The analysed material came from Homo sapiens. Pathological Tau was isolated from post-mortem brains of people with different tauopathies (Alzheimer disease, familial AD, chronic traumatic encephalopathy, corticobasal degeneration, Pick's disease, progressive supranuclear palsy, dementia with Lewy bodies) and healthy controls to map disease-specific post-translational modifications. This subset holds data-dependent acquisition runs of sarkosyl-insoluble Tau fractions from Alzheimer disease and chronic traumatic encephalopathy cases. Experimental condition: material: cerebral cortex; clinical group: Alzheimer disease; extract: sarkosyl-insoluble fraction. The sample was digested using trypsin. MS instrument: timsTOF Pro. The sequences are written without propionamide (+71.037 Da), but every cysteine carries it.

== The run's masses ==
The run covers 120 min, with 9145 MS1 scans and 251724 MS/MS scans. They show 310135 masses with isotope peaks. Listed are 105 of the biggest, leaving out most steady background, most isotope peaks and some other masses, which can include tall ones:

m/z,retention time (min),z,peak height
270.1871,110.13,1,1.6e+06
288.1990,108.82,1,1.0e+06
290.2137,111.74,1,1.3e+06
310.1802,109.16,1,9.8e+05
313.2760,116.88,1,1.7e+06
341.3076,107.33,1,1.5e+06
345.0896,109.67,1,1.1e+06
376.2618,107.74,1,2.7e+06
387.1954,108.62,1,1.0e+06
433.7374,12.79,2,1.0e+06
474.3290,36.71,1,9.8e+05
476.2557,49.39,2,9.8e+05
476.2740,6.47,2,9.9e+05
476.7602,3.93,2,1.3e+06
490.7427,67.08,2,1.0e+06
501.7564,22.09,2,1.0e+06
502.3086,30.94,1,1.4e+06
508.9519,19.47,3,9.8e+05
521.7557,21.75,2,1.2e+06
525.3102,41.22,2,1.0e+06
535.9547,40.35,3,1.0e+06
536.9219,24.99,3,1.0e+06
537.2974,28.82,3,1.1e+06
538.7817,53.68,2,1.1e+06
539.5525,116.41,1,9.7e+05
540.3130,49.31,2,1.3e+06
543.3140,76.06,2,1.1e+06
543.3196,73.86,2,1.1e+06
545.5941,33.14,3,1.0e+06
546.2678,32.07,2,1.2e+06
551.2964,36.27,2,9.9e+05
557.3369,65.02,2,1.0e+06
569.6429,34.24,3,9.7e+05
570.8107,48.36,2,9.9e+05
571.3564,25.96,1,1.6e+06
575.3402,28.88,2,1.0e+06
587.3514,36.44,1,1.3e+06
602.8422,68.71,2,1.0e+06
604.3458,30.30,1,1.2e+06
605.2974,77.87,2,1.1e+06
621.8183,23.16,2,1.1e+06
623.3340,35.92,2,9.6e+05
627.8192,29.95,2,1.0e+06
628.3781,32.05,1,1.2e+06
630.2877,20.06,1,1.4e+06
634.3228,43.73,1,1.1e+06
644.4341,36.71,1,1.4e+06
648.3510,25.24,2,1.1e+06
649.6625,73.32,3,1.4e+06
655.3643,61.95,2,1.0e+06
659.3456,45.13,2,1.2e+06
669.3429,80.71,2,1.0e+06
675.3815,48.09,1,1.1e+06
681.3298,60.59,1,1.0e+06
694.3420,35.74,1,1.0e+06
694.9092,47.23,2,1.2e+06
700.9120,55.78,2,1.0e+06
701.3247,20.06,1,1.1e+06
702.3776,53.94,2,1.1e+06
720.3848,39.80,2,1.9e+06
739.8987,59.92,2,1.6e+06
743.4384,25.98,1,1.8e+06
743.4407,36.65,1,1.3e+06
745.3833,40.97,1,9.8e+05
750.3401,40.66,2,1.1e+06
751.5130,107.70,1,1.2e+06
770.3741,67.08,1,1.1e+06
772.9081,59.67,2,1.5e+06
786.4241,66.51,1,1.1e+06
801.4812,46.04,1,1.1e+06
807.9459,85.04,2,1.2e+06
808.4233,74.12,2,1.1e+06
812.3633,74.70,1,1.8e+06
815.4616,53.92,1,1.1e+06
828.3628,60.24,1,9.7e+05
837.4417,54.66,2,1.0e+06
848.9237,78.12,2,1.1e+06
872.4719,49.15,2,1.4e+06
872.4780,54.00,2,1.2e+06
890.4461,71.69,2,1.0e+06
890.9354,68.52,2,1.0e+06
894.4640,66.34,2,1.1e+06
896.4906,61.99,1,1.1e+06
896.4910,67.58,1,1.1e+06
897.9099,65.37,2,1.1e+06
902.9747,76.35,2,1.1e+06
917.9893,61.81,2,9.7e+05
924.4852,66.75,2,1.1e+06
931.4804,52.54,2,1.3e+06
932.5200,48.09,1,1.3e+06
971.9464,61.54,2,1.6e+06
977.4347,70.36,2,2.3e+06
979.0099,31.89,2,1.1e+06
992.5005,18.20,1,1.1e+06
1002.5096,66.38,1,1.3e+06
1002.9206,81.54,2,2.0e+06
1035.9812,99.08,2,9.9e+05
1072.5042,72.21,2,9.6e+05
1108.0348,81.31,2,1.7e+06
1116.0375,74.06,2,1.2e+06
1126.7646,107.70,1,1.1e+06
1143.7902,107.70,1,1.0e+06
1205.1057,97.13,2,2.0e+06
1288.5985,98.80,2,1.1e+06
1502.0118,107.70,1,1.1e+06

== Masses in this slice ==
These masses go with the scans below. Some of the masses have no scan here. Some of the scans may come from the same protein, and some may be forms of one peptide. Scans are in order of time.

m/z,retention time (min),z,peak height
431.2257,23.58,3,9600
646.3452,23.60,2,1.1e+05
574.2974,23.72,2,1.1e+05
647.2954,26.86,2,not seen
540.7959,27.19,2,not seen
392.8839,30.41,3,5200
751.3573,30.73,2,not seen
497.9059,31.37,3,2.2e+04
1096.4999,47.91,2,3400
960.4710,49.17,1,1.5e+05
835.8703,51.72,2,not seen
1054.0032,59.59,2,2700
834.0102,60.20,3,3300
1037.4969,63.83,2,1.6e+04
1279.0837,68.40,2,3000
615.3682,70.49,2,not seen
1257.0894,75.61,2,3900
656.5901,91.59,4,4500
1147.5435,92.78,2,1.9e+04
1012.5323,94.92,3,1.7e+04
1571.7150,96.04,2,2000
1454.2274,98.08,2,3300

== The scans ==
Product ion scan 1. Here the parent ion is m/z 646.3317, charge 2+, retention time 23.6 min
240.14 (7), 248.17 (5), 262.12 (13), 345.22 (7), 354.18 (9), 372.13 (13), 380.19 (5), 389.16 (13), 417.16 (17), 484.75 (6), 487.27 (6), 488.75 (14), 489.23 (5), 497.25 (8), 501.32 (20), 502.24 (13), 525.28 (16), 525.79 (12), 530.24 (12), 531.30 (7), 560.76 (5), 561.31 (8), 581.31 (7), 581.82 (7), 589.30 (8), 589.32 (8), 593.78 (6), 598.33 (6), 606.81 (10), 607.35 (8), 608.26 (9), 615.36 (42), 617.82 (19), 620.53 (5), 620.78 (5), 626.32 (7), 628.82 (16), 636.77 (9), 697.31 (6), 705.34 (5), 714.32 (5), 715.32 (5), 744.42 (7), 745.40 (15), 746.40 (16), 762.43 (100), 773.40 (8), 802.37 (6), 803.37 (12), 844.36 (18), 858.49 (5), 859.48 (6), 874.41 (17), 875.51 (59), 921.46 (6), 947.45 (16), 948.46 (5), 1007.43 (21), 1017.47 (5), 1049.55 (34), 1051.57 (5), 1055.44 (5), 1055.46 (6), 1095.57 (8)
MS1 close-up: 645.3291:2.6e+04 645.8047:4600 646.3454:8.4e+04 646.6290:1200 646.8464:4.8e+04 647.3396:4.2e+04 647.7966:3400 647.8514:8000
Candidate sequences: {"GGGACLFNRPTK": "99%"}
Protein: Disintegrin and metalloproteinase domain-containing protein 23 (ADAM23, O75077)
Peak identities:
240.14 7 ?
248.17 5 ?
262.12 13 ?
345.22 7 y3+
354.18 9 ?
372.13 13 ?
380.19 5 ?
389.16 13 a5+
417.16 17 b5+
484.75 6 ?
487.27 6 ?
488.75 14 ?
489.23 5 ?
497.25 8 ?
501.32 20 y4+
502.24 13 a6+
525.28 16 y8++
525.79 12 ?
530.24 12 b6+
531.30 7 int LFNR
560.76 5 ?
561.31 8 ?
581.31 7 ?
581.82 7 ?
589.30 8 ?
589.32 8 y10++
593.78 6 ?
598.33 6 y5-NH3+
606.81 10 ?
607.35 8 ?
608.26 9 ?
615.36 42 y5+
617.82 19 y11++
620.53 5 ?
620.78 5 ?
626.32 7 ?
628.82 16 ?
636.77 9 ?
697.31 6 ?
705.34 5 ?
714.32 5 ?
715.32 5 ?
744.42 7 y6-H2O+
745.40 15 y6-NH3+
746.40 16 ?
762.43 100 y6+
773.40 8 ?
802.37 6 ?
803.37 12 ?
844.36 18 ?
858.49 5 y7-NH3+
859.48 6 ?
874.41 17 ?
875.51 59 y7+
921.46 6 ?
947.45 16 b9+
948.46 5 ?
1007.43 21 ?
1017.47 5 ?
1049.55 34 y8+
1051.57 5 ?
1055.44 5 ?
1055.46 6 ?
1095.57 8 ?

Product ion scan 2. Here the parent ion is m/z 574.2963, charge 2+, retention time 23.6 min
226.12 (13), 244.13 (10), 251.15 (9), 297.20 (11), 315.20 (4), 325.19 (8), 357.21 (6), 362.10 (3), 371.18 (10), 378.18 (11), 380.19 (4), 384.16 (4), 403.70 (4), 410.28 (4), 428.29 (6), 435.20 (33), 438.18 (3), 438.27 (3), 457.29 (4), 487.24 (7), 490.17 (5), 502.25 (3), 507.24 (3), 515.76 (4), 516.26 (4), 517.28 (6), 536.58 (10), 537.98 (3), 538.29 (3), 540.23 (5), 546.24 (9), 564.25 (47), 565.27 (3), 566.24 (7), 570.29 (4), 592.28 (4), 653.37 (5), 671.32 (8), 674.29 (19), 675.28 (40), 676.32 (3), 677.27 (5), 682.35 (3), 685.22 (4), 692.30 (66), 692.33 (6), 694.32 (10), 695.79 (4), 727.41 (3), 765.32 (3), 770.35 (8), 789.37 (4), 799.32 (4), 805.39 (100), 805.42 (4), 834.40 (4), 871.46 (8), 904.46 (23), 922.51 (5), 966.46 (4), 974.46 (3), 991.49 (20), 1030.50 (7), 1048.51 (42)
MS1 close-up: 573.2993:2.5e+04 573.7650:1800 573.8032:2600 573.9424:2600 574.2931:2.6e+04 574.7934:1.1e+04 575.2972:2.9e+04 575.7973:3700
Candidate sequences: {"VGSVLQEGCGK": "99%"}
Protein: Succinate dehydrogenase [ubiquinone] flavoprotein subunit, mitochondrial (SDHA, P31040)
Peak identities:
226.12 13 b3-H2O+
244.13 10 b3+
251.15 9 ?
297.20 11 ?
315.20 4 ?
325.19 8 b4-H2O+
357.21 6 int GSVL
362.10 3 ?
371.18 10 ?
378.18 11 y3+
380.19 4 ?
384.16 4 ?
403.70 4 ?
410.28 4 ?
428.29 6 ?
435.20 33 y4+
438.18 3 ?
438.27 3 b5-H2O+
457.29 4 ?
487.24 7 y9-H2O++
490.17 5 ?
502.25 3 ?
507.24 3 ?
515.76 4 y10-H2O++
516.26 4 ?
517.28 6 ?
536.58 10 ?
537.98 3 ?
538.29 3 ?
540.23 5 ?
546.24 9 y5-H2O+
564.25 47 y5+
565.27 3 ?
566.24 7 ?
570.29 4 ?
592.28 4 ?
653.37 5 ?
671.32 8 ?
674.29 19 y6-H2O+
675.28 40 y6-NH3+
676.32 3 ?
677.27 5 ?
682.35 3 ?
685.22 4 ?
692.30 66 y6+
692.33 6 ?
694.32 10 ?
695.79 4 ?
727.41 3 ?
765.32 3 ?
770.35 8 ?
789.37 4 ?
799.32 4 ?
805.39 100 y7+
805.42 4 ?
834.40 4 ?
871.46 8 ?
904.46 23 y8+
922.51 5 ?
966.46 4 ?
974.46 3 y9-NH3+
991.49 20 y9+
1030.50 7 y10-H2O+
1048.51 42 y10+

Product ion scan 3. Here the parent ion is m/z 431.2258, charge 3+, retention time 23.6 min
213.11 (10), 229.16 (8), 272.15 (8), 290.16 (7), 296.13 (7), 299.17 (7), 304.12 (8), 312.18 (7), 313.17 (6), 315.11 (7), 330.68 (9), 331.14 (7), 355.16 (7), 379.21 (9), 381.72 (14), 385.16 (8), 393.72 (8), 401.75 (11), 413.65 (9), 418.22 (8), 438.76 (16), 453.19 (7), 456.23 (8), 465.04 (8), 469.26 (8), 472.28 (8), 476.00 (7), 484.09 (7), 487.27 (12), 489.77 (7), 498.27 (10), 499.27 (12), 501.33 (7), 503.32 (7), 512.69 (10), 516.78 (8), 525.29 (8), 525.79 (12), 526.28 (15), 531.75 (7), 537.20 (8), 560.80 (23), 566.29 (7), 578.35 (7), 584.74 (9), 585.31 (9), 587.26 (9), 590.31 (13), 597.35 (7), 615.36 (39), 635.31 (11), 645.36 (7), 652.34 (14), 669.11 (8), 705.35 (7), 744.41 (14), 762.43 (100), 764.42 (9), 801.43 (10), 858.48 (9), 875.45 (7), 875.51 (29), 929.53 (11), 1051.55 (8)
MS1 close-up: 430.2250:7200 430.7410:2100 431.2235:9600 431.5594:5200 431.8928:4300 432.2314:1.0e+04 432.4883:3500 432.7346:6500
The same neutral mass as scan 1, in a different charge state and at about the same time. Shared peaks include scan 1's y5+, y6+, y7+ and y8++.
Candidate sequences: {"GGGACLFNRPTK": "90%"}
Protein: Disintegrin and metalloproteinase domain-containing protein 23 (ADAM23, O75077)
Peak identities:
213.11 10 ?
229.16 8 ?
272.15 8 ?
290.16 7 ?
296.13 7 ?
299.17 7 y5-H2O++
304.12 8 ?
312.18 7 ?
313.17 6 ?
315.11 7 ?
330.68 9 ?
331.14 7 ?
355.16 7 ?
379.21 9 ?
381.72 14 y6++
385.16 8 ?
393.72 8 ?
401.75 11 ?
413.65 9 ?
418.22 8 ?
438.76 16 ?
453.19 7 ?
456.23 8 ?
465.04 8 ?
469.26 8 ?
472.28 8 ?
476.00 7 ?
484.09 7 ?
487.27 12 ?
489.77 7 ?
498.27 10 ?
499.27 12 ?
501.33 7 ?
503.32 7 ?
512.69 10 ?
516.78 8 y8-NH3++
525.29 8 y8++
525.79 12 ?
526.28 15 ?
531.75 7 ?
537.20 8 ?
560.80 23 y9++
566.29 7 ?
578.35 7 ?
584.74 9 ?
585.31 9 ?
587.26 9 ?
590.31 13 ?
597.35 7 y5-H2O+
615.36 39 y5+
635.31 11 ?
645.36 7 ?
652.34 14 ?
669.11 8 ?
705.35 7 ?
744.41 14 y6-H2O+
762.43 100 y6+
764.42 9 ?
801.43 10 ?
858.48 9 y7-NH3+
875.45 7 ?
875.51 29 y7+
929.53 11 ?
1051.55 8 ?

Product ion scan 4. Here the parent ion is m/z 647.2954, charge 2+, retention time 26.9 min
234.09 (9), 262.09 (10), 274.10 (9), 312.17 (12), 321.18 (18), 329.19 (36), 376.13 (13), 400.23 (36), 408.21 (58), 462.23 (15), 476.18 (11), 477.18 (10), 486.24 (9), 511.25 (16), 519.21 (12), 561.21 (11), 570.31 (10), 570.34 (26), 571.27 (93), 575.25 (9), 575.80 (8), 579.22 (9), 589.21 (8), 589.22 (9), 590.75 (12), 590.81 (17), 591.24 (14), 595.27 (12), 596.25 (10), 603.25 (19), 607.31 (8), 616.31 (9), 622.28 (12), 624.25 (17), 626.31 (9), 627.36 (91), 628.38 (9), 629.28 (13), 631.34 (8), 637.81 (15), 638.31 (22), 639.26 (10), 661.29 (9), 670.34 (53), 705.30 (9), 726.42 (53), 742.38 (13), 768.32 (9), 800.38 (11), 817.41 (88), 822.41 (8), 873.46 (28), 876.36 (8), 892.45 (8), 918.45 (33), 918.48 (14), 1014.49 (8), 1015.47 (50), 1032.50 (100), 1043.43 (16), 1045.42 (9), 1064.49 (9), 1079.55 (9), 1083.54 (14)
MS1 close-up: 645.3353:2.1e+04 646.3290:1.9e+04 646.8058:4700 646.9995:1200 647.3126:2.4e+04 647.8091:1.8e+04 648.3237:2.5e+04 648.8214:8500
Candidate sequences: {"SCNTFVYSSSK": "99%"}
Protein: Serine/threonine-protein phosphatase 2A 55 kDa regulatory subunit B alpha isoform (PPP2R2A, P63151)
Peak identities:
234.09 9 a2+
262.09 10 b2+
274.10 9 ?
312.17 12 ?
321.18 18 y3+
329.19 36 ?
376.13 13 b3+
400.23 36 ?
408.21 58 y4+
462.23 15 ?
476.18 11 ?
477.18 10 b4+
486.24 9 ?
511.25 16 int TFVY
519.21 12 ?
561.21 11 ?
570.31 10 ?
570.34 26 ?
571.27 93 y5+
575.25 9 ?
575.80 8 ?
579.22 9 ?
589.21 8 ?
589.22 9 ?
590.75 12 ?
590.81 17 ?
591.24 14 ?
595.27 12 y10-NH3++
596.25 10 ?
603.25 19 ?
607.31 8 ?
616.31 9 ?
622.28 12 ?
624.25 17 b5+
626.31 9 ?
627.36 91 ?
628.38 9 ?
629.28 13 ?
631.34 8 ?
637.81 15 ?
638.31 22 ?
639.26 10 ?
661.29 9 ?
670.34 53 y6+
705.30 9 b6-H2O+
726.42 53 ?
742.38 13 ?
768.32 9 ?
800.38 11 y7-NH3+
817.41 88 y7+
822.41 8 ?
873.46 28 ?
876.36 8 ?
892.45 8 ?
918.45 33 y8+
918.48 14 ?
1014.49 8 y9-H2O+
1015.47 50 y9-NH3+
1032.50 100 y9+
1043.43 16 ?
1045.42 9 ?
1064.49 9 ?
1079.55 9 ?
1083.54 14 ?

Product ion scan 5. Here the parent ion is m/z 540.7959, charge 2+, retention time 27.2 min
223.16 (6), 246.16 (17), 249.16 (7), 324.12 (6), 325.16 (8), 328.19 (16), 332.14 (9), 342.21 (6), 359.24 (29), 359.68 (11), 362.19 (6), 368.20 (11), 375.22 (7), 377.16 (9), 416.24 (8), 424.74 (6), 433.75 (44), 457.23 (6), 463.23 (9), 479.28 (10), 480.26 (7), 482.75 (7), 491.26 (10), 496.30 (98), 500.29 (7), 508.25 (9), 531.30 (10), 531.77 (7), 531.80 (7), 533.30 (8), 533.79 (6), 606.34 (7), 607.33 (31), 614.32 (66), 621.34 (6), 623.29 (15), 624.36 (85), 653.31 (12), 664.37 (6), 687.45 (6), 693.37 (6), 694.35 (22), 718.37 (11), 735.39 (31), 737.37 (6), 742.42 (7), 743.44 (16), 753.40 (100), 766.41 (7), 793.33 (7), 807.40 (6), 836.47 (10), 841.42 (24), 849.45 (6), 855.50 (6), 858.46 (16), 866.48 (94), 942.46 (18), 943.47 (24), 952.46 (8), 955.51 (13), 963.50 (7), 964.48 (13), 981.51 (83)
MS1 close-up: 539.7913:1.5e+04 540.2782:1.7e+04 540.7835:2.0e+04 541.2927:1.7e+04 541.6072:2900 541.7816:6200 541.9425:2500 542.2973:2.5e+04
Candidate sequences: {"VDLEQHLAR": "99%"}
Protein: Protein tweety homolog 2 (TTYH2, Q9BSA4)
Peak identities:
223.16 6 ?
246.16 17 y2+
249.16 7 ?
324.12 6 ?
325.16 8 ?
328.19 16 b3+
332.14 9 ?
342.21 6 y3-NH3+
359.24 29 y3+
359.68 11 ?
362.19 6 ?
368.20 11 y6-H2O++
375.22 7 ?
377.16 9 ?
416.24 8 ?
424.74 6 y7-H2O++
433.75 44 y7++
457.23 6 b4+
463.23 9 ?
479.28 10 ?
480.26 7 ?
482.75 7 y8-NH3++
491.26 10 y8++
496.30 98 y4+
500.29 7 ?
508.25 9 int LEQH
531.30 10 ?
531.77 7 ?
531.80 7 ?
533.30 8 ?
533.79 6 ?
606.34 7 ?
607.33 31 y5-NH3+
614.32 66 ?
621.34 6 ?
623.29 15 ?
624.36 85 y5+
653.31 12 ?
664.37 6 ?
687.45 6 ?
693.37 6 ?
694.35 22 ?
718.37 11 ?
735.39 31 y6-H2O+
737.37 6 ?
742.42 7 ?
743.44 16 ?
753.40 100 y6+
766.41 7 ?
793.33 7 ?
807.40 6 ?
836.47 10 ?
841.42 24 ?
849.45 6 y7-NH3+
855.50 6 ?
858.46 16 ?
866.48 94 y7+
942.46 18 ?
943.47 24 ?
952.46 8 ?
955.51 13 ?
963.50 7 y8-H2O+
964.48 13 y8-NH3+
981.51 83 y8+

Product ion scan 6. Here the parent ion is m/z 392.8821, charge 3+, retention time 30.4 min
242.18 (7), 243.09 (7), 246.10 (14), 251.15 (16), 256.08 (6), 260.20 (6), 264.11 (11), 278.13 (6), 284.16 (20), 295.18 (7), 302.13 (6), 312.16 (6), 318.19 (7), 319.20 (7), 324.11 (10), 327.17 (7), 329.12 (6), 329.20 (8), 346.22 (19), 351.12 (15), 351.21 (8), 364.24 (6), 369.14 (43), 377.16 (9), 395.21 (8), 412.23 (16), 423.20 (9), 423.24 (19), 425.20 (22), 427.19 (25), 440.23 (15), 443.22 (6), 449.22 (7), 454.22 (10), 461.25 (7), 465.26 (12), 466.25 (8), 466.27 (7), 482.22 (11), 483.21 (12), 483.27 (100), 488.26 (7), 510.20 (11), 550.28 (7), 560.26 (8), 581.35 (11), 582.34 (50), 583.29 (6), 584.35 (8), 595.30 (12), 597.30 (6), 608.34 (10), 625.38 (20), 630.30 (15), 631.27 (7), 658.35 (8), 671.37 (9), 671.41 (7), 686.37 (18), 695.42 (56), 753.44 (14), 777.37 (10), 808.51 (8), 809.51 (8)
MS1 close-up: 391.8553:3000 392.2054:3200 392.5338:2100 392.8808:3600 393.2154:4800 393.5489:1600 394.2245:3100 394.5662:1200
Candidate sequences: {"GCHLLVAT(-h2o)PGR": "90%"}
Protein: ATP-dependent RNA helicase DDX3X (DDX3X, O00571) (or a close relative)
Peak identities:
242.18 7 ?
243.09 7 ?
246.10 14 ?
251.15 16 int HL
256.08 6 ?
260.20 6 ?
264.11 11 ?
278.13 6 ?
284.16 20 ?
295.18 7 ?
302.13 6 ?
312.16 6 y3-NH3+
318.19 7 ?
319.20 7 ?
324.11 10 ?
327.17 7 ?
329.12 6 ?
329.20 8 y3+
346.22 19 ?
351.12 15 b3-H2O+
351.21 8 ?
364.24 6 int HLL
369.14 43 b3+
377.16 9 ?
395.21 8 y4-NH3+
412.23 16 y4+
423.20 9 ?
423.24 19 ?
425.20 22 int CHL
427.19 25 ?
440.23 15 ?
443.22 6 ?
449.22 7 ?
454.22 10 a4+
461.25 7 ?
465.26 12 y5-H2O+
466.25 8 y5-NH3+
466.27 7 ?
482.22 11 b4+
483.21 12 ?
483.27 100 y5+
488.26 7 ?
510.20 11 ?
550.28 7 ?
560.26 8 ?
581.35 11 ?
582.34 50 y6+
583.29 6 ?
584.35 8 ?
595.30 12 b5+
597.30 6 ?
608.34 10 ?
625.38 20 ?
630.30 15 ?
631.27 7 ?
658.35 8 ?
671.37 9 ?
671.41 7 ?
686.37 18 ?
695.42 56 y7+
753.44 14 ?
777.37 10 ?
808.51 8 y8+
809.51 8 y8+ iso1

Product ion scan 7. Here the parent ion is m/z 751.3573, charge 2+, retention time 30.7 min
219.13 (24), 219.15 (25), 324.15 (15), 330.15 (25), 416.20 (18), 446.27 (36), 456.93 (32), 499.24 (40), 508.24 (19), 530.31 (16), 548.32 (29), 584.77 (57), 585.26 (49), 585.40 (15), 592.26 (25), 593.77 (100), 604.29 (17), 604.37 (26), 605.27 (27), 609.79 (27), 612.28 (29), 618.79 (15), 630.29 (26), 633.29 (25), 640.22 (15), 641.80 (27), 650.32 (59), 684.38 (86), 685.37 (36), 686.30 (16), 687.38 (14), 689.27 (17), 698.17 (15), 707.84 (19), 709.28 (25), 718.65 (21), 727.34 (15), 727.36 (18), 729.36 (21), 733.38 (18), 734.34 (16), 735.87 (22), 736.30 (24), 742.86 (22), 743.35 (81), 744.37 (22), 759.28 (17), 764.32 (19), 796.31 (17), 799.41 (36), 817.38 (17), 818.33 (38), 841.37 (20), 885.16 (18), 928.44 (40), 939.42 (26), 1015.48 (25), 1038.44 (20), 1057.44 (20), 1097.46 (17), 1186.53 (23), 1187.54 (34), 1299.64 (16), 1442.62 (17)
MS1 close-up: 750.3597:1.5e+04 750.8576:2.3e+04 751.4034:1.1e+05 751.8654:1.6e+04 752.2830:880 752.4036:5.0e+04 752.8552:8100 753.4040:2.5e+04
Candidate sequences: {"AMLGNSEDHTALSR": "99%"}
Protein: Sorting nexin-2 (SNX2, O60749)
Peak identities:
219.13 24 ?
219.15 25 ?
324.15 15 ?
330.15 25 ?
416.20 18 ?
446.27 36 y4+
456.93 32 ?
499.24 40 y9-H2O++
508.24 19 y9++
530.31 16 ?
548.32 29 ?
584.77 57 y11-H2O++
585.26 49 y11-NH3++
585.40 15 ?
592.26 25 ?
593.77 100 y11++
604.29 17 ?
604.37 26 ?
605.27 27 ?
609.79 27 ?
612.28 29 b12-NH3++
618.79 15 ?
630.29 26 ?
633.29 25 ?
640.22 15 ?
641.80 27 y12-NH3++
650.32 59 y12++
684.38 86 y6+
685.37 36 ?
686.30 16 ?
687.38 14 ?
689.27 17 ?
698.17 15 ?
707.84 19 ?
709.28 25 ?
718.65 21 ?
727.34 15 ?
727.36 18 ?
729.36 21 ?
733.38 18 ?
734.34 16 ?
735.87 22 ?
736.30 24 ?
742.86 22 precursor-NH3++
743.35 81 ?
744.37 22 ?
759.28 17 ?
764.32 19 ?
796.31 17 ?
799.41 36 y7+
817.38 17 ?
818.33 38 b8+
841.37 20 ?
885.16 18 ?
928.44 40 y8+
939.42 26 ?
1015.48 25 y9+
1038.44 20 b10-H2O+
1057.44 20 ?
1097.46 17 ?
1186.53 23 y11+
1187.54 34 y11+ iso1
1299.64 16 y12+
1442.62 17 ?

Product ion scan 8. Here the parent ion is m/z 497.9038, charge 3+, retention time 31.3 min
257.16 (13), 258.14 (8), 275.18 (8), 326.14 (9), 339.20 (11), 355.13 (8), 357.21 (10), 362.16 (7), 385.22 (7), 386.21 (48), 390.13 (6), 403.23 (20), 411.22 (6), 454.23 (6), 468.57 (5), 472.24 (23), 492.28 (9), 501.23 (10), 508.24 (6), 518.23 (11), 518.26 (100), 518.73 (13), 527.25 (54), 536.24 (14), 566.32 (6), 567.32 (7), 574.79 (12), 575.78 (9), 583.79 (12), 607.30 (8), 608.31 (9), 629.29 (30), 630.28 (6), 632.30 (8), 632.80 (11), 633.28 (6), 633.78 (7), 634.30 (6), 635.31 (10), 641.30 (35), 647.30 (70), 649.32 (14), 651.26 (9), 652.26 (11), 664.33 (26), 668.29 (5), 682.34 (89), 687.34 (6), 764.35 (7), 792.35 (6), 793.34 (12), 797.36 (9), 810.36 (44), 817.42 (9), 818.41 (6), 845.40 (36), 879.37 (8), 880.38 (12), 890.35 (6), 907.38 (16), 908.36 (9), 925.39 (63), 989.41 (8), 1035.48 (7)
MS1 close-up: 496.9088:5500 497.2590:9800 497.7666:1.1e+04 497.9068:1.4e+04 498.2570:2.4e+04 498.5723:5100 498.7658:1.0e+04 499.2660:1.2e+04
Candidate sequences: {"(pyro)-EVDLKDYEDQQK": "75%"}
Protein: Fibrinogen alpha chain (FGA, P02671), if the peptide is right
Peak identities:
257.16 13 ?
258.14 8 y2-NH3+
275.18 8 y2+
326.14 9 b3+
339.20 11 ?
355.13 8 ?
357.21 10 int DLK
362.16 7 ?
385.22 7 y3-H2O+
386.21 48 y3-NH3+
390.13 6 ?
403.23 20 y3+
411.22 6 ?
454.23 6 ?
468.57 5 ?
472.24 23 int DLKD
492.28 9 ?
501.23 10 y4-NH3+
508.24 6 ?
518.23 11 ?
518.26 100 y4+
518.73 13 y8-NH3++
527.25 54 y8++
536.24 14 b9-H2O++
566.32 6 ?
567.32 7 b5+
574.79 12 y9-H2O++
575.78 9 ?
583.79 12 y9++
607.30 8 ?
608.31 9 ?
629.29 30 y5-H2O+
630.28 6 y5-NH3+
632.30 8 y10-H2O++
632.80 11 y10-NH3++
633.28 6 ?
633.78 7 ?
634.30 6 ?
635.31 10 ?
641.30 35 y10++
647.30 70 y5+
649.32 14 ?
651.26 9 ?
652.26 11 ?
664.33 26 b6-H2O+
668.29 5 ?
682.34 89 b6+
687.34 6 ?
764.35 7 ?
792.35 6 y6-H2O+
793.34 12 y6-NH3+
797.36 9 ?
810.36 44 y6+
817.42 9 ?
818.41 6 ?
845.40 36 b7+
879.37 8 ?
880.38 12 ?
890.35 6 ?
907.38 16 y7-H2O+
908.36 9 y7-NH3+
925.39 63 y7+
989.41 8 ?
1035.48 7 y8-H2O+

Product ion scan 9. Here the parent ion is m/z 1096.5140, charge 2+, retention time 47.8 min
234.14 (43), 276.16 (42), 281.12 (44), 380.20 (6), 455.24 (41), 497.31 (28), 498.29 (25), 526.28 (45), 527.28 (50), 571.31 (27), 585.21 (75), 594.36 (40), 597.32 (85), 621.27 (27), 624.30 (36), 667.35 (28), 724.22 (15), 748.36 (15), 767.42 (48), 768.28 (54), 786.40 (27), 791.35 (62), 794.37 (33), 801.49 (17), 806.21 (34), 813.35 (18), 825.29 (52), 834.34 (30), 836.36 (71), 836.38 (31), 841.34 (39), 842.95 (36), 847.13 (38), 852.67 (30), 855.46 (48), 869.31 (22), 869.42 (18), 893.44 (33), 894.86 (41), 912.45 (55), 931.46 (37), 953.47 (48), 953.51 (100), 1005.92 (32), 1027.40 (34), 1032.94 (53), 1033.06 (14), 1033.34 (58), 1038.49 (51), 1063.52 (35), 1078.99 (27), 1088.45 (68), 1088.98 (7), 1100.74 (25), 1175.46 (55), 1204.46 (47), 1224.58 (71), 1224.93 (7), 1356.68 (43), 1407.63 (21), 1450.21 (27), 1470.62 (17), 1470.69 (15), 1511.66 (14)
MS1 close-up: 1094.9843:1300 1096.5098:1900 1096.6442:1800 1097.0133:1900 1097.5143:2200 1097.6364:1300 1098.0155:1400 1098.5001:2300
Candidate sequences: unassigned

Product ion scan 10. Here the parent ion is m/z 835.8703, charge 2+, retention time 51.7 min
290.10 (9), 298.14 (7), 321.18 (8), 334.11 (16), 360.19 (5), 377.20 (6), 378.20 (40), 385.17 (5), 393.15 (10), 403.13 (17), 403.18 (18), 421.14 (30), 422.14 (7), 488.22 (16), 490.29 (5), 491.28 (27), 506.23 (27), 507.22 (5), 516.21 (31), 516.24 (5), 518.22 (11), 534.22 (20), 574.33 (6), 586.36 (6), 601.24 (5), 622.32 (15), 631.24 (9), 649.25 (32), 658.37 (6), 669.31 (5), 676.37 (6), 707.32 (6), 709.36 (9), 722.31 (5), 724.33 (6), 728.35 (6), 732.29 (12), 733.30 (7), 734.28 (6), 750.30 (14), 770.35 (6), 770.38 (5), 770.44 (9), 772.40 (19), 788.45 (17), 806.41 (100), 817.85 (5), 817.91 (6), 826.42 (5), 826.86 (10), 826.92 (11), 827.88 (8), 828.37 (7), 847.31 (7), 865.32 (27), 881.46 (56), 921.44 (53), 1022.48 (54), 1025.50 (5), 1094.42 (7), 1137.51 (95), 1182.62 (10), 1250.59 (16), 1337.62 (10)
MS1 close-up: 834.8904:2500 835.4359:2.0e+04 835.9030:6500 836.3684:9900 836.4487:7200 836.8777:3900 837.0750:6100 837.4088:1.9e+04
Candidate sequences: {"MSDSLDTDPSMLGSSK": "99%"}
Protein: Ras-related protein Rab-3B (RAB3B, P20337)
Peak identities:
290.10 9 int SDS
298.14 7 ?
321.18 8 y3+
334.11 16 b3+
360.19 5 y4-H2O+
377.20 6 ?
378.20 40 y4+
385.17 5 ?
393.15 10 a4+
403.13 17 b4-H2O+
403.18 18 int SDSL
421.14 30 b4+
422.14 7 ?
488.22 16 ?
490.29 5 ?
491.28 27 y5+
506.23 27 a5+
507.22 5 ?
516.21 31 b5-H2O+
516.24 5 ?
518.22 11 ?
534.22 20 b5+
574.33 6 ?
586.36 6 ?
601.24 5 ?
622.32 15 y6+
631.24 9 b6-H2O+
649.25 32 b6+
658.37 6 ?
669.31 5 y13++
676.37 6 ?
707.32 6 ?
709.36 9 y7+
722.31 5 a7+
724.33 6 ?
728.35 6 ?
732.29 12 b7-H2O+
733.30 7 ?
734.28 6 ?
750.30 14 b7+
770.35 6 y15++
770.38 5 ?
770.44 9 ?
772.40 19 ?
788.45 17 ?
806.41 100 y8+
817.85 5 ?
817.91 6 ?
826.42 5 ?
826.86 10 precursor-H2O++
826.92 11 ?
827.88 8 ?
828.37 7 ?
847.31 7 b8-H2O+
865.32 27 b8+
881.46 56 ?
921.44 53 y9+
1022.48 54 y10+
1025.50 5 ?
1094.42 7 ?
1137.51 95 y11+
1182.62 10 ?
1250.59 16 y12+
1337.62 10 y13+

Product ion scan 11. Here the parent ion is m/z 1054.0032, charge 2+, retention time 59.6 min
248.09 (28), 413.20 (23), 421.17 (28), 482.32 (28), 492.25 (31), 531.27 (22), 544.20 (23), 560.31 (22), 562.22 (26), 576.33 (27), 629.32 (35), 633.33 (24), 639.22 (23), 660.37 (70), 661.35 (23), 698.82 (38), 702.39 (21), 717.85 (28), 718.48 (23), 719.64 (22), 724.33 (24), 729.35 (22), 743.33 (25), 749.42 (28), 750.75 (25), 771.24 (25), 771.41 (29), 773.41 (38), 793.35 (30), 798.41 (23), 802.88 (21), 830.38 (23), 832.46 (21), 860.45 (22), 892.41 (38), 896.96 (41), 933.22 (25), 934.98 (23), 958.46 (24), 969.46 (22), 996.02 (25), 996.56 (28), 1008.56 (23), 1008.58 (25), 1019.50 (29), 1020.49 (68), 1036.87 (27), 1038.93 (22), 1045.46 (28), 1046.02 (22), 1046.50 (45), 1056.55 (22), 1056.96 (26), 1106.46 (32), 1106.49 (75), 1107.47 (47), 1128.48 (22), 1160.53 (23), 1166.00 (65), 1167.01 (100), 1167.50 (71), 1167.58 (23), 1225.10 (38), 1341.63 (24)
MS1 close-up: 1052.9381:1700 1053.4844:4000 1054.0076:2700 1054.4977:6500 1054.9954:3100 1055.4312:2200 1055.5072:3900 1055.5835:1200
Candidate sequences: no reliable match

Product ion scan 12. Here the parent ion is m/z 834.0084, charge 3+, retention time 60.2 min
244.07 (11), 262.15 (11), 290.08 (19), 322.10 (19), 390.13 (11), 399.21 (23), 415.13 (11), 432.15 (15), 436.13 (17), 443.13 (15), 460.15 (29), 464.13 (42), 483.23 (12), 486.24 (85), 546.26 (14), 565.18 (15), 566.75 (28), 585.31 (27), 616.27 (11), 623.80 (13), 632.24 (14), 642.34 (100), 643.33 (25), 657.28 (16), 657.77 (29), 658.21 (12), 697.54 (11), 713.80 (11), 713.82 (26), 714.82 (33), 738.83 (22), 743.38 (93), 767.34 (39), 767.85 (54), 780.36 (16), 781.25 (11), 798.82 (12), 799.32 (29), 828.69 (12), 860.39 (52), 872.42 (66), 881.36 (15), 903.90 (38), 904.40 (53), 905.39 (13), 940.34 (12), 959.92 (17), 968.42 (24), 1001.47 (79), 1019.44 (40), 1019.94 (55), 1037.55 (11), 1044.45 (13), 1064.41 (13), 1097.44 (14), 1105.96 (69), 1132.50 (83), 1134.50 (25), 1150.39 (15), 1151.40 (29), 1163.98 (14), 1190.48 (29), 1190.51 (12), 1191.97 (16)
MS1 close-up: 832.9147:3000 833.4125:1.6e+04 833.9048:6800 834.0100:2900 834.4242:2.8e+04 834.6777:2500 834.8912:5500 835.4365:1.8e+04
Candidate sequences: {"CDCTESWGGCIMEETGVSHSR": "99%"}
Protein: Disintegrin and metalloproteinase domain-containing protein 23 (ADAM23, O75077)
Peak identities:
244.07 11 ?
262.15 11 y2+
290.08 19 b2+
322.10 19 ?
390.13 11 int MEE
399.21 23 y3+
415.13 11 ?
432.15 15 ?
436.13 17 a3+
443.13 15 ?
460.15 29 ?
464.13 42 b3+
483.23 12 ?
486.24 85 y4+
546.26 14 ?
565.18 15 b4+
566.75 28 y10++
585.31 27 y5+
616.27 11 ?
623.80 13 ?
632.24 14 ?
642.34 100 y6+
643.33 25 ?
657.28 16 ?
657.77 29 ?
658.21 12 ?
697.54 11 ?
713.80 11 ?
713.82 26 ?
714.82 33 ?
738.83 22 y13++
743.38 93 y7+
767.34 39 y14++
767.85 54 y14++ iso1
780.36 16 ?
781.25 11 b6+
798.82 12 ?
799.32 29 ?
828.69 12 ?
860.39 52 y15++
872.42 66 y8+
881.36 15 ?
903.90 38 y16++
904.40 53 y16++ iso1
905.39 13 ?
940.34 12 ?
959.92 17 y17-NH3++
968.42 24 y17++
1001.47 79 y9+
1019.44 40 ?
1019.94 55 ?
1037.55 11 ?
1044.45 13 ?
1064.41 13 ?
1097.44 14 y19-NH3++
1105.96 69 y19++
1132.50 83 y10+
1134.50 25 ?
1150.39 15 ?
1151.40 29 ?
1163.98 14 ?
1190.48 29 ?
1190.51 12 ?
1191.97 16 ?

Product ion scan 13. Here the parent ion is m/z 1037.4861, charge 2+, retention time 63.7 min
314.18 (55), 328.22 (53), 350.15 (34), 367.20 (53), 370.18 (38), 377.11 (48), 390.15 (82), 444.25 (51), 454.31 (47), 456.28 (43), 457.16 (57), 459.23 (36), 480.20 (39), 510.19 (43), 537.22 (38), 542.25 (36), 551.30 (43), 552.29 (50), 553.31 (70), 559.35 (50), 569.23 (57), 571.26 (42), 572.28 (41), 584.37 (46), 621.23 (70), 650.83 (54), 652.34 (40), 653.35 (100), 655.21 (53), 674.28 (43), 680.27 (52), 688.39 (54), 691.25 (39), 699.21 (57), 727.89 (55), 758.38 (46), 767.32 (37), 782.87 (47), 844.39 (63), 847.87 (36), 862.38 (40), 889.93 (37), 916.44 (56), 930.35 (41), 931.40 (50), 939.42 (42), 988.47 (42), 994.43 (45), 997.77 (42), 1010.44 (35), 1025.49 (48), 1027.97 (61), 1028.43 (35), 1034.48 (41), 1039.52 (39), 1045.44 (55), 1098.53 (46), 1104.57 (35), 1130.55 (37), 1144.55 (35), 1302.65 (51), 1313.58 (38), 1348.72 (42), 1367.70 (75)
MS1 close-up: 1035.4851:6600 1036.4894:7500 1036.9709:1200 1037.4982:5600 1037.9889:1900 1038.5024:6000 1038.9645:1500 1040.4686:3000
Candidate sequences: {"CSQSGSSPFQQTLTTFQR": "60%"}
Protein: Protein tweety homolog 2 (TTYH2, Q9BSA4), if the peptide is right
Peak identities:
314.18 55 ?
328.22 53 ?
350.15 34 ?
367.20 53 ?
370.18 38 ?
377.11 48 ?
390.15 82 b3+
444.25 51 ?
454.31 47 ?
456.28 43 ?
457.16 57 ?
459.23 36 ?
480.20 39 ?
510.19 43 ?
537.22 38 ?
542.25 36 ?
551.30 43 y4+
552.29 50 ?
553.31 70 ?
559.35 50 ?
569.23 57 ?
571.26 42 ?
572.28 41 ?
584.37 46 ?
621.23 70 b6+
650.83 54 ?
652.34 40 y5+
653.35 100 ?
655.21 53 ?
674.28 43 ?
680.27 52 ?
688.39 54 ?
691.25 39 ?
699.21 57 ?
727.89 55 ?
758.38 46 ?
767.32 37 ?
782.87 47 ?
844.39 63 ?
847.87 36 ?
862.38 40 ?
889.93 37 ?
916.44 56 ?
930.35 41 ?
931.40 50 ?
939.42 42 ?
988.47 42 ?
994.43 45 ?
997.77 42 ?
1010.44 35 ?
1025.49 48 ?
1027.97 61 ?
1028.43 35 ?
1034.48 41 ?
1039.52 39 ?
1045.44 55 ?
1098.53 46 ?
1104.57 35 y9-H2O+
1130.55 37 ?
1144.55 35 ?
1302.65 51 ?
1313.58 38 ?
1348.72 42 y11-H2O+
1367.70 75 ?

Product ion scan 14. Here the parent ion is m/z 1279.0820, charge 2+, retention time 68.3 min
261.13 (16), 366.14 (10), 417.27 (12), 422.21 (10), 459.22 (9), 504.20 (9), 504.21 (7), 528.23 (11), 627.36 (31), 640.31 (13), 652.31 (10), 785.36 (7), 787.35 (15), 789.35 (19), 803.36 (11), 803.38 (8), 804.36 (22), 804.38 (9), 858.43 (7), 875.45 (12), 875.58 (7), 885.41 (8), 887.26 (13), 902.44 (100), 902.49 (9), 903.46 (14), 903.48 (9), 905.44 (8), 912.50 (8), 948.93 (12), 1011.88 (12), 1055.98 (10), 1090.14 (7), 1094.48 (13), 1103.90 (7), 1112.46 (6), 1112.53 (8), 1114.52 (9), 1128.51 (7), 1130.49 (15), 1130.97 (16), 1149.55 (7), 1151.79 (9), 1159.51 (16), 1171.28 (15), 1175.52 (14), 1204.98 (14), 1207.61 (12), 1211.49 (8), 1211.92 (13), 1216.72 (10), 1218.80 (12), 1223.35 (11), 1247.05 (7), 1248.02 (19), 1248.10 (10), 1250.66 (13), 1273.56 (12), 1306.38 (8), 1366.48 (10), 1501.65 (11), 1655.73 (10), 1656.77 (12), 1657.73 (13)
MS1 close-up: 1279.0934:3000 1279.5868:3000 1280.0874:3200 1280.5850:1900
Candidate sequences: {"YPDQWIVPGGGM(ox)EPEEEPGGAAVR": "90%"}
Protein: Diphosphoinositol polyphosphate phosphohydrolase 2 (NUDT4, Q9NZJ9) (or a close relative)
Peak identities:
261.13 16 b2+
366.14 10 ?
417.27 12 ?
422.21 10 ?
459.22 9 ?
504.20 9 ?
504.21 7 b4+
528.23 11 ?
627.36 31 y7+
640.31 13 int PDQWI
652.31 10 ?
785.36 7 b6-H2O+
787.35 15 ?
789.35 19 ?
803.36 11 ?
803.38 8 b6+
804.36 22 ?
804.38 9 b6+ iso1
858.43 7 ?
875.45 12 ?
875.58 7 ?
885.41 8 b7-NH3+
887.26 13 ?
902.44 100 b7+
902.49 9 ?
903.46 14 ?
903.48 9 ?
905.44 8 ?
912.50 8 ?
948.93 12 ?
1011.88 12 ?
1055.98 10 ?
1090.14 7 ?
1094.48 13 ?
1103.90 7 ?
1112.46 6 ?
1112.53 8 ?
1114.52 9 ?
1128.51 7 ?
1130.49 15 ?
1130.97 16 ?
1149.55 7 ?
1151.79 9 ?
1159.51 16 ?
1171.28 15 ?
1175.52 14 ?
1204.98 14 ?
1207.61 12 ?
1211.49 8 ?
1211.92 13 ?
1216.72 10 ?
1218.80 12 ?
1223.35 11 ?
1247.05 7 ?
1248.02 19 ?
1248.10 10 ?
1250.66 13 ?
1273.56 12 ?
1306.38 8 ?
1366.48 10 ?
1501.65 11 y15+
1655.73 10 y17+
1656.77 12 ?
1657.73 13 ?

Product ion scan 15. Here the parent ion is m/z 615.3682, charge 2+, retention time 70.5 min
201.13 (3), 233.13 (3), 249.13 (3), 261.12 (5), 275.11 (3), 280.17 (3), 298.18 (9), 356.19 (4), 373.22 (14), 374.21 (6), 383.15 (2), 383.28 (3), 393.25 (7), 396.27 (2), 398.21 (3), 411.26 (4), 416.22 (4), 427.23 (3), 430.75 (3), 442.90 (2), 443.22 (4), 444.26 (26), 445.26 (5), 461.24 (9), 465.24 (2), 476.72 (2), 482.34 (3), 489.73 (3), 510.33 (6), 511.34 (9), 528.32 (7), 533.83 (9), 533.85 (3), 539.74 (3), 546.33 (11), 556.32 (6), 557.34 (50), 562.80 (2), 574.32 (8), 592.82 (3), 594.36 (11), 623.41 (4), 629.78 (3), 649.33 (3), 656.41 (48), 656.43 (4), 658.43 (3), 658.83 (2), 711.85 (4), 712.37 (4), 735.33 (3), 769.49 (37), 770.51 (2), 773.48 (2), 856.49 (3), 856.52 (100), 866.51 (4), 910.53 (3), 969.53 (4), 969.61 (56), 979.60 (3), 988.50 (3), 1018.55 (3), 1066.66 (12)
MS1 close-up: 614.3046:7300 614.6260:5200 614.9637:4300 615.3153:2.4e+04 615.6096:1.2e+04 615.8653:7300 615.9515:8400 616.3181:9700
Candidate sequences: {"YPISLVLAPTR": "99%"}
Protein: ATP-dependent RNA helicase DDX3X (DDX3X, O00571) (or a close relative)
Peak identities:
201.13 3 ?
233.13 3 a2+
249.13 3 ?
261.12 5 b2+
275.11 3 ?
280.17 3 int PIS-H2O
298.18 9 int PIS
356.19 4 y3-NH3+
373.22 14 y3+
374.21 6 b3+
383.15 2 ?
383.28 3 ?
393.25 7 ?
396.27 2 ?
398.21 3 ?
411.26 4 int PISL
416.22 4 ?
427.23 3 y4-NH3+
430.75 3 ?
442.90 2 ?
443.22 4 b4-H2O+
444.26 26 y4+
445.26 5 ?
461.24 9 b4+
465.24 2 ?
476.72 2 ?
482.34 3 ?
489.73 3 ?
510.33 6 int PISLV
511.34 9 ?
528.32 7 ?
533.83 9 y10++
533.85 3 ?
539.74 3 ?
546.33 11 a5+
556.32 6 b5-H2O+
557.34 50 y5+
562.80 2 ?
574.32 8 b5+
592.82 3 ?
594.36 11 ?
623.41 4 int PISLVL
629.78 3 ?
649.33 3 ?
656.41 48 y6+
656.43 4 ?
658.43 3 ?
658.83 2 ?
711.85 4 ?
712.37 4 ?
735.33 3 ?
769.49 37 y7+
770.51 2 ?
773.48 2 ?
856.49 3 ?
856.52 100 y8+
866.51 4 ?
910.53 3 ?
969.53 4 ?
969.61 56 y9+
979.60 3 ?
988.50 3 ?
1018.55 3 ?
1066.66 12 y10+

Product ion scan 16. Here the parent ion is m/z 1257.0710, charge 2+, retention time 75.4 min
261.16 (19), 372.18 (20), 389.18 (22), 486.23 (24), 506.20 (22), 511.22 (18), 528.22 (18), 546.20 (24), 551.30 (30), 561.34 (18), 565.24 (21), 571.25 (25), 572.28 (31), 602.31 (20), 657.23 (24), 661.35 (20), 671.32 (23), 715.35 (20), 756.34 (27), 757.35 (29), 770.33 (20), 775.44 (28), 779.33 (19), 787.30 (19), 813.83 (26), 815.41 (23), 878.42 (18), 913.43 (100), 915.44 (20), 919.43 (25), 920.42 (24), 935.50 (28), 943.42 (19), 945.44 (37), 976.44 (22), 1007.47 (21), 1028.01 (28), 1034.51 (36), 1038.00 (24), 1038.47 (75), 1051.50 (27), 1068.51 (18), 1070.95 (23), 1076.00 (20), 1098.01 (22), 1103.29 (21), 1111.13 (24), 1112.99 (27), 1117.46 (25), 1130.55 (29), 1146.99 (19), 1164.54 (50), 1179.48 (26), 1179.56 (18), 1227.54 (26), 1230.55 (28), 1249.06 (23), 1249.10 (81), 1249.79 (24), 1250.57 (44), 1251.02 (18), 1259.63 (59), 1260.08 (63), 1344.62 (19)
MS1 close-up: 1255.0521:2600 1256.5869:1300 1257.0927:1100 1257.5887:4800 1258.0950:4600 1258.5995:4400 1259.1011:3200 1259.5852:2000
Candidate sequences: {"VSPEDVEYFNCQQELASELNK": "60%"}
Protein: Chromodomain-helicase-DNA-binding protein 2 (CHD2, O14647), if the peptide is right
Peak identities:
261.16 19 y2+
372.18 20 ?
389.18 22 ?
486.23 24 ?
506.20 22 ?
511.22 18 ?
528.22 18 b5+
546.20 24 ?
551.30 30 ?
561.34 18 ?
565.24 21 ?
571.25 25 ?
572.28 31 ?
602.31 20 ?
657.23 24 ?
661.35 20 y6+
671.32 23 ?
715.35 20 y12-H2O++
756.34 27 b7+
757.35 29 ?
770.33 20 ?
775.44 28 ?
779.33 19 ?
787.30 19 ?
813.83 26 ?
815.41 23 ?
878.42 18 ?
913.43 100 ?
915.44 20 ?
919.43 25 ?
920.42 24 ?
935.50 28 ?
943.42 19 ?
945.44 37 ?
976.44 22 ?
1007.47 21 ?
1028.01 28 ?
1034.51 36 ?
1038.00 24 ?
1038.47 75 ?
1051.50 27 ?
1068.51 18 ?
1070.95 23 ?
1076.00 20 ?
1098.01 22 ?
1103.29 21 ?
1111.13 24 ?
1112.99 27 ?
1117.46 25 ?
1130.55 29 ?
1146.99 19 ?
1164.54 50 ?
1179.48 26 ?
1179.56 18 ?
1227.54 26 ?
1230.55 28 ?
1249.06 23 ?
1249.10 81 ?
1249.79 24 ?
1250.57 44 ?
1251.02 18 ?
1259.63 59 ?
1260.08 63 ?
1344.62 19 ?

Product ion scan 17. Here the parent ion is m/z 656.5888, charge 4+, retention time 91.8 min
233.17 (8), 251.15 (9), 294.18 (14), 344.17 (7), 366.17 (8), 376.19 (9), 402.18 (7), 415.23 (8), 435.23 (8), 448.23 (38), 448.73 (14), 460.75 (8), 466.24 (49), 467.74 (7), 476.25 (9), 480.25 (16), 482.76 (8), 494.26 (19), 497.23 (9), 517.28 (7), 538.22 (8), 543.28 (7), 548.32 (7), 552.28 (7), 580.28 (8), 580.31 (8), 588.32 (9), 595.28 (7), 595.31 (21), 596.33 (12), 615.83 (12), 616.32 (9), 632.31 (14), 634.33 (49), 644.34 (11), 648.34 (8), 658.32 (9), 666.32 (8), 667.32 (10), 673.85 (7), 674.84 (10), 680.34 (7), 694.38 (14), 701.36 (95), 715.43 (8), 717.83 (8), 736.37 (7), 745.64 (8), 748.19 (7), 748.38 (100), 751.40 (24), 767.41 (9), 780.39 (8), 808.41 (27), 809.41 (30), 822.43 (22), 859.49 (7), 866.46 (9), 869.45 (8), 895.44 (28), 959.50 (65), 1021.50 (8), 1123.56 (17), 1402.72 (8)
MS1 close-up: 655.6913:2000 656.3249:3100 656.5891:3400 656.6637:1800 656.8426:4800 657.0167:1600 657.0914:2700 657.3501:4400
Candidate sequences: {"LHGGTPANFLDVGGGATVHQVTEAFK": "99%"}
Protein: Succinate--CoA ligase [ADP-forming] subunit beta, mitochondrial (SUCLA2, Q9P2R7)
Peak identities:
233.17 8 ?
251.15 9 b2+
294.18 14 y2+
344.17 7 ?
366.17 8 b8-NH3++
376.19 9 ?
402.18 7 ?
415.23 8 ?
435.23 8 ?
448.23 38 b9++
448.73 14 ?
460.75 8 ?
466.24 49 b5+
467.74 7 ?
476.25 9 y4-H2O+
480.25 16 y8++
482.76 8 ?
494.26 19 y4+
497.23 9 ?
517.28 7 ?
538.22 8 ?
543.28 7 ?
548.32 7 ?
552.28 7 ?
580.28 8 ?
580.31 8 y10++
588.32 9 ?
595.28 7 ?
595.31 21 y5+
596.33 12 ?
615.83 12 y11++
616.32 9 b7-H2O+
632.31 14 ?
634.33 49 b7+
644.34 11 y12++
648.34 8 ?
658.32 9 int PANFLD
666.32 8 ?
667.32 10 ?
673.85 7 ?
674.84 10 ?
680.34 7 ?
694.38 14 y6+
701.36 95 y14++
715.43 8 ?
717.83 8 ?
736.37 7 ?
745.64 8 ?
748.19 7 ?
748.38 100 b8+
751.40 24 ?
767.41 9 ?
780.39 8 ?
808.41 27 y16++
809.41 30 ?
822.43 22 y7+
859.49 7 ?
866.46 9 ?
869.45 8 ?
895.44 28 b9+
959.50 65 y8+
1021.50 8 ?
1123.56 17 b11+
1402.72 8 ?

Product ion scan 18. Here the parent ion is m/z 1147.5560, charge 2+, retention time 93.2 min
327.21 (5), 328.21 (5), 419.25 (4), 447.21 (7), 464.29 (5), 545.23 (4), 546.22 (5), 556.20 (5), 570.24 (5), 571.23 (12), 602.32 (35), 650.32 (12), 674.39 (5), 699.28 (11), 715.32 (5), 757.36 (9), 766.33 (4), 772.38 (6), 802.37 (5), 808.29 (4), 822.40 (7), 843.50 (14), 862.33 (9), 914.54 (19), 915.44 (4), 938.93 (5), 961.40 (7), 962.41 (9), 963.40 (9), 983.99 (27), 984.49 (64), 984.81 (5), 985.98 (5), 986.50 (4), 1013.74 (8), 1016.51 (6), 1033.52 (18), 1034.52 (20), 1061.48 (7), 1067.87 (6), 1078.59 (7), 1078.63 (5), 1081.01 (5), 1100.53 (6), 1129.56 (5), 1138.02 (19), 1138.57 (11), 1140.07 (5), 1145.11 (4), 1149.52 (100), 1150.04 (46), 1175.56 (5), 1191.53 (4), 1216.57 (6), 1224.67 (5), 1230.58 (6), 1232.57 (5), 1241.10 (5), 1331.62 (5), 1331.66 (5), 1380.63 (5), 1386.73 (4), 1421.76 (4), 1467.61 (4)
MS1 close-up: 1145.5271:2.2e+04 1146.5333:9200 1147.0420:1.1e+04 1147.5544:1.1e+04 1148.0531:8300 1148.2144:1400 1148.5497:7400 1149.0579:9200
Candidate sequences: no reliable match
Part of the spectrum fits: VQVPNCDEIFYAGTGNLLLR (2+, m/z 1147.09): b3+ 327.21, y8+ 843.50, y9+ 914.54, b10+ 1216.57, y11+ 1224.67

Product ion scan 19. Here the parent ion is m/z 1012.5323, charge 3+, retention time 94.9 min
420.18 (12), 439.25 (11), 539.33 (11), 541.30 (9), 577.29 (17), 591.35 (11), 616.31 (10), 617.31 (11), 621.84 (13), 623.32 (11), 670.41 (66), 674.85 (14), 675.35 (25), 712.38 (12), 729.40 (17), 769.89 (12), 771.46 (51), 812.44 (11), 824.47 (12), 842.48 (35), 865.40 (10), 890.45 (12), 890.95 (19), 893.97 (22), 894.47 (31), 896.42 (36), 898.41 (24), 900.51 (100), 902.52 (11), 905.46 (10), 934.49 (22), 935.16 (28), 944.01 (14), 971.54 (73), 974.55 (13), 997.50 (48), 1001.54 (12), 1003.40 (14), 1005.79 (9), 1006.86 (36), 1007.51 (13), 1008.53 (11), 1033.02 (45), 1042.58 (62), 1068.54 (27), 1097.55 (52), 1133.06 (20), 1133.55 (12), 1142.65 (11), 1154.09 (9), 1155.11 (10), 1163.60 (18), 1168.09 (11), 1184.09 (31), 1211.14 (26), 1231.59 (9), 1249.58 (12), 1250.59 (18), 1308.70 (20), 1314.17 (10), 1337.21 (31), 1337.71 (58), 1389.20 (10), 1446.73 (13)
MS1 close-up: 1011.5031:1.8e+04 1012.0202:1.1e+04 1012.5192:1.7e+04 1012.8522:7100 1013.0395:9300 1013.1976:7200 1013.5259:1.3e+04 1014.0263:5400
Candidate sequences: unknown

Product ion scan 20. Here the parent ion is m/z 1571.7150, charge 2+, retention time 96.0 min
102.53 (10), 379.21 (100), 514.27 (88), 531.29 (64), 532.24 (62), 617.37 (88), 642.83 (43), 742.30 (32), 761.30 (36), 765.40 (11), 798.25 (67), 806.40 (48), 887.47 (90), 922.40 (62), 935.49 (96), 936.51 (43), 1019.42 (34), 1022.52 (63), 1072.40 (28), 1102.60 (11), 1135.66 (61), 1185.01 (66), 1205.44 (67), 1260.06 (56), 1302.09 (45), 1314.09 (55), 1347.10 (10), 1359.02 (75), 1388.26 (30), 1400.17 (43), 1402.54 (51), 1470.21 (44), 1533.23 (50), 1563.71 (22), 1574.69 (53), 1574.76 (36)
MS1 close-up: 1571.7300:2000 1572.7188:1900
Candidate sequences: {"EVVTSEDGSDCPEAMDLGTLSGIGTLDGFR": "60%"}
Protein: Fibrinogen alpha chain (FGA, P02671), if the peptide is right
Peak identities:
102.53 10 ?
379.21 100 y3+
514.27 88 ?
531.29 64 ?
532.24 62 ?
617.37 88 ?
642.83 43 ?
742.30 32 ?
761.30 36 ?
765.40 11 y7+
798.25 67 ?
806.40 48 ?
887.47 90 ?
922.40 62 ?
935.49 96 y9+
936.51 43 ?
1019.42 34 b10+
1022.52 63 y10+
1072.40 28 ?
1102.60 11 ?
1135.66 61 ?
1185.01 66 ?
1205.44 67 ?
1260.06 56 ?
1302.09 45 ?
1314.09 55 y25++
1347.10 10 ?
1359.02 75 ?
1388.26 30 ?
1400.17 43 ?
1402.54 51 ?
1470.21 44 ?
1533.23 50 ?
1563.71 22 ?
1574.69 53 ?
1574.76 36 ?

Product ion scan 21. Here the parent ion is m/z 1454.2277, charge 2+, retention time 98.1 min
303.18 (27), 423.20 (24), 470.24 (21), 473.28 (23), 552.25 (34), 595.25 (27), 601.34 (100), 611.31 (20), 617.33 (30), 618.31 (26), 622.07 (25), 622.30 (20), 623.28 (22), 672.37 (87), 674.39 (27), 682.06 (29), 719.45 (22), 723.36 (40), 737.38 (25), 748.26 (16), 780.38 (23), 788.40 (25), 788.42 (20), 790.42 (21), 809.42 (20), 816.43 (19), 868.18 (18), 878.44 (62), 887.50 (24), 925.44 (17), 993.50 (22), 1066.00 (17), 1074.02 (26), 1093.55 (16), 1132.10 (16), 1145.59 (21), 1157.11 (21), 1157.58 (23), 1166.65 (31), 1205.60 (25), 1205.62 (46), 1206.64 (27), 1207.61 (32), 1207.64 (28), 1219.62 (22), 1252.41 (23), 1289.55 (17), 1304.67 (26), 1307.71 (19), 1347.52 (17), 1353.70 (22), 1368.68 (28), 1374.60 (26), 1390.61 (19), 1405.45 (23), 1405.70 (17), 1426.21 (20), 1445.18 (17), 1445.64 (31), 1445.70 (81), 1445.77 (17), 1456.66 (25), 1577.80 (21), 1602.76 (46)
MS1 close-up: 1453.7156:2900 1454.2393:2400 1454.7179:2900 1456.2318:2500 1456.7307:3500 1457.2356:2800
Candidate sequences: {"VAEFFQGVDVIVNASSVEDIDAGAIGQR isolated at M+1": "50%"}
Protein: Drebrin (DBN1, Q16643), if the peptide is right
Peak identities:
303.18 27 y2+
423.20 24 ?
470.24 21 ?
473.28 23 y4+
552.25 34 int EFFQ
595.25 27 ?
601.34 100 y6+
611.31 20 ?
617.33 30 ?
618.31 26 ?
622.07 25 ?
622.30 20 ?
623.28 22 ?
672.37 87 y7+
674.39 27 ?
682.06 29 ?
719.45 22 ?
723.36 40 ?
737.38 25 ?
748.26 16 ?
780.38 23 ?
788.40 25 ?
788.42 20 ?
790.42 21 ?
809.42 20 ?
816.43 19 ?
868.18 18 ?
878.44 62 b8+
887.50 24 ?
925.44 17 ?
993.50 22 ?
1066.00 17 ?
1074.02 26 ?
1093.55 16 ?
1132.10 16 ?
1145.59 21 ?
1157.11 21 ?
1157.58 23 ?
1166.65 31 ?
1205.60 25 ?
1205.62 46 b11+
1206.64 27 ?
1207.61 32 ?
1207.64 28 ?
1219.62 22 ?
1252.41 23 ?
1289.55 17 ?
1304.67 26 b12+
1307.71 19 ?
1347.52 17 ?
1353.70 22 ?
1368.68 28 y26++
1374.60 26 ?
1390.61 19 ?
1405.45 23 ?
1405.70 17 ?
1426.21 20 ?
1445.18 17 ?
1445.64 31 ?
1445.70 81 ?
1445.77 17 ?
1456.66 25 ?
1577.80 21 ?
1602.76 46 y16+

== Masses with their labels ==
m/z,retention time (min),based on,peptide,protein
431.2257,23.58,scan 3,GGGACLFNRPTK,ADAM23
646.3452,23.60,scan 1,GGGACLFNRPTK,ADAM23
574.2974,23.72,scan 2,VGSVLQEGCGK,SDHA
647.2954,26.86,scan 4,SCNTFVYSSSK,PPP2R2A
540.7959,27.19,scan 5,VDLEQHLAR,TTYH2
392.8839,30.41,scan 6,GCHLLVAT(-h2o)PGR,DDX3X (or a close relative)
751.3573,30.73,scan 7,AMLGNSEDHTALSR,SNX2
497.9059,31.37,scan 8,(pyro)-EVDLKDYEDQQK (uncertain),"FGA, if the peptide is right"
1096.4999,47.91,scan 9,unassigned,-
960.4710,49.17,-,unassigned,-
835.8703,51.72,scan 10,MSDSLDTDPSMLGSSK,RAB3B
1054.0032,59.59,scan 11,unassigned,-
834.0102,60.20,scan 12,CDCTESWGGCIMEETGVSHSR,ADAM23
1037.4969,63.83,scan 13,CSQSGSSPFQQTLTTFQR (uncertain),"TTYH2, if the peptide is right"
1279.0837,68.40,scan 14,YPDQWIVPGGGM(ox)EPEEEPGGAAVR,NUDT4 (or a close relative)
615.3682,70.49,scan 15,YPISLVLAPTR,DDX3X (or a close relative)
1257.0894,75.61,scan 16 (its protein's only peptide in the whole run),VSPEDVEYFNCQQELASELNK (uncertain),"CHD2, if the peptide is right (rests on one peptide)"
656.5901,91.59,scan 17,LHGGTPANFLDVGGGATVHQVTEAFK,SUCLA2
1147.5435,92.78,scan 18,unassigned,-
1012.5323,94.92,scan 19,unassigned,-
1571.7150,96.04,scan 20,EVVTSEDGSDCPEAMDLGTLSGIGTLDGFR (uncertain),"FGA, if the peptide is right"
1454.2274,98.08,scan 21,VAEFFQGVDVIVNASSVEDIDAGAIGQR isolated at M+1 (only a guess),"DBN1, if the peptide is right"

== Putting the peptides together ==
- Scans 1, 3 and 12: 2 peptides of Disintegrin and metalloproteinase domain-containing protein 23 (ADAM23, O75077). These scans cover residues 450-470 and 487-498 of its 832 residues.
- Scans 6 and 15: 2 peptides of ATP-dependent RNA helicase DDX3X (DDX3X, O00571). These scans cover residues 266-276 and 316-326 of its 662 residues. Each could also come from a close relative.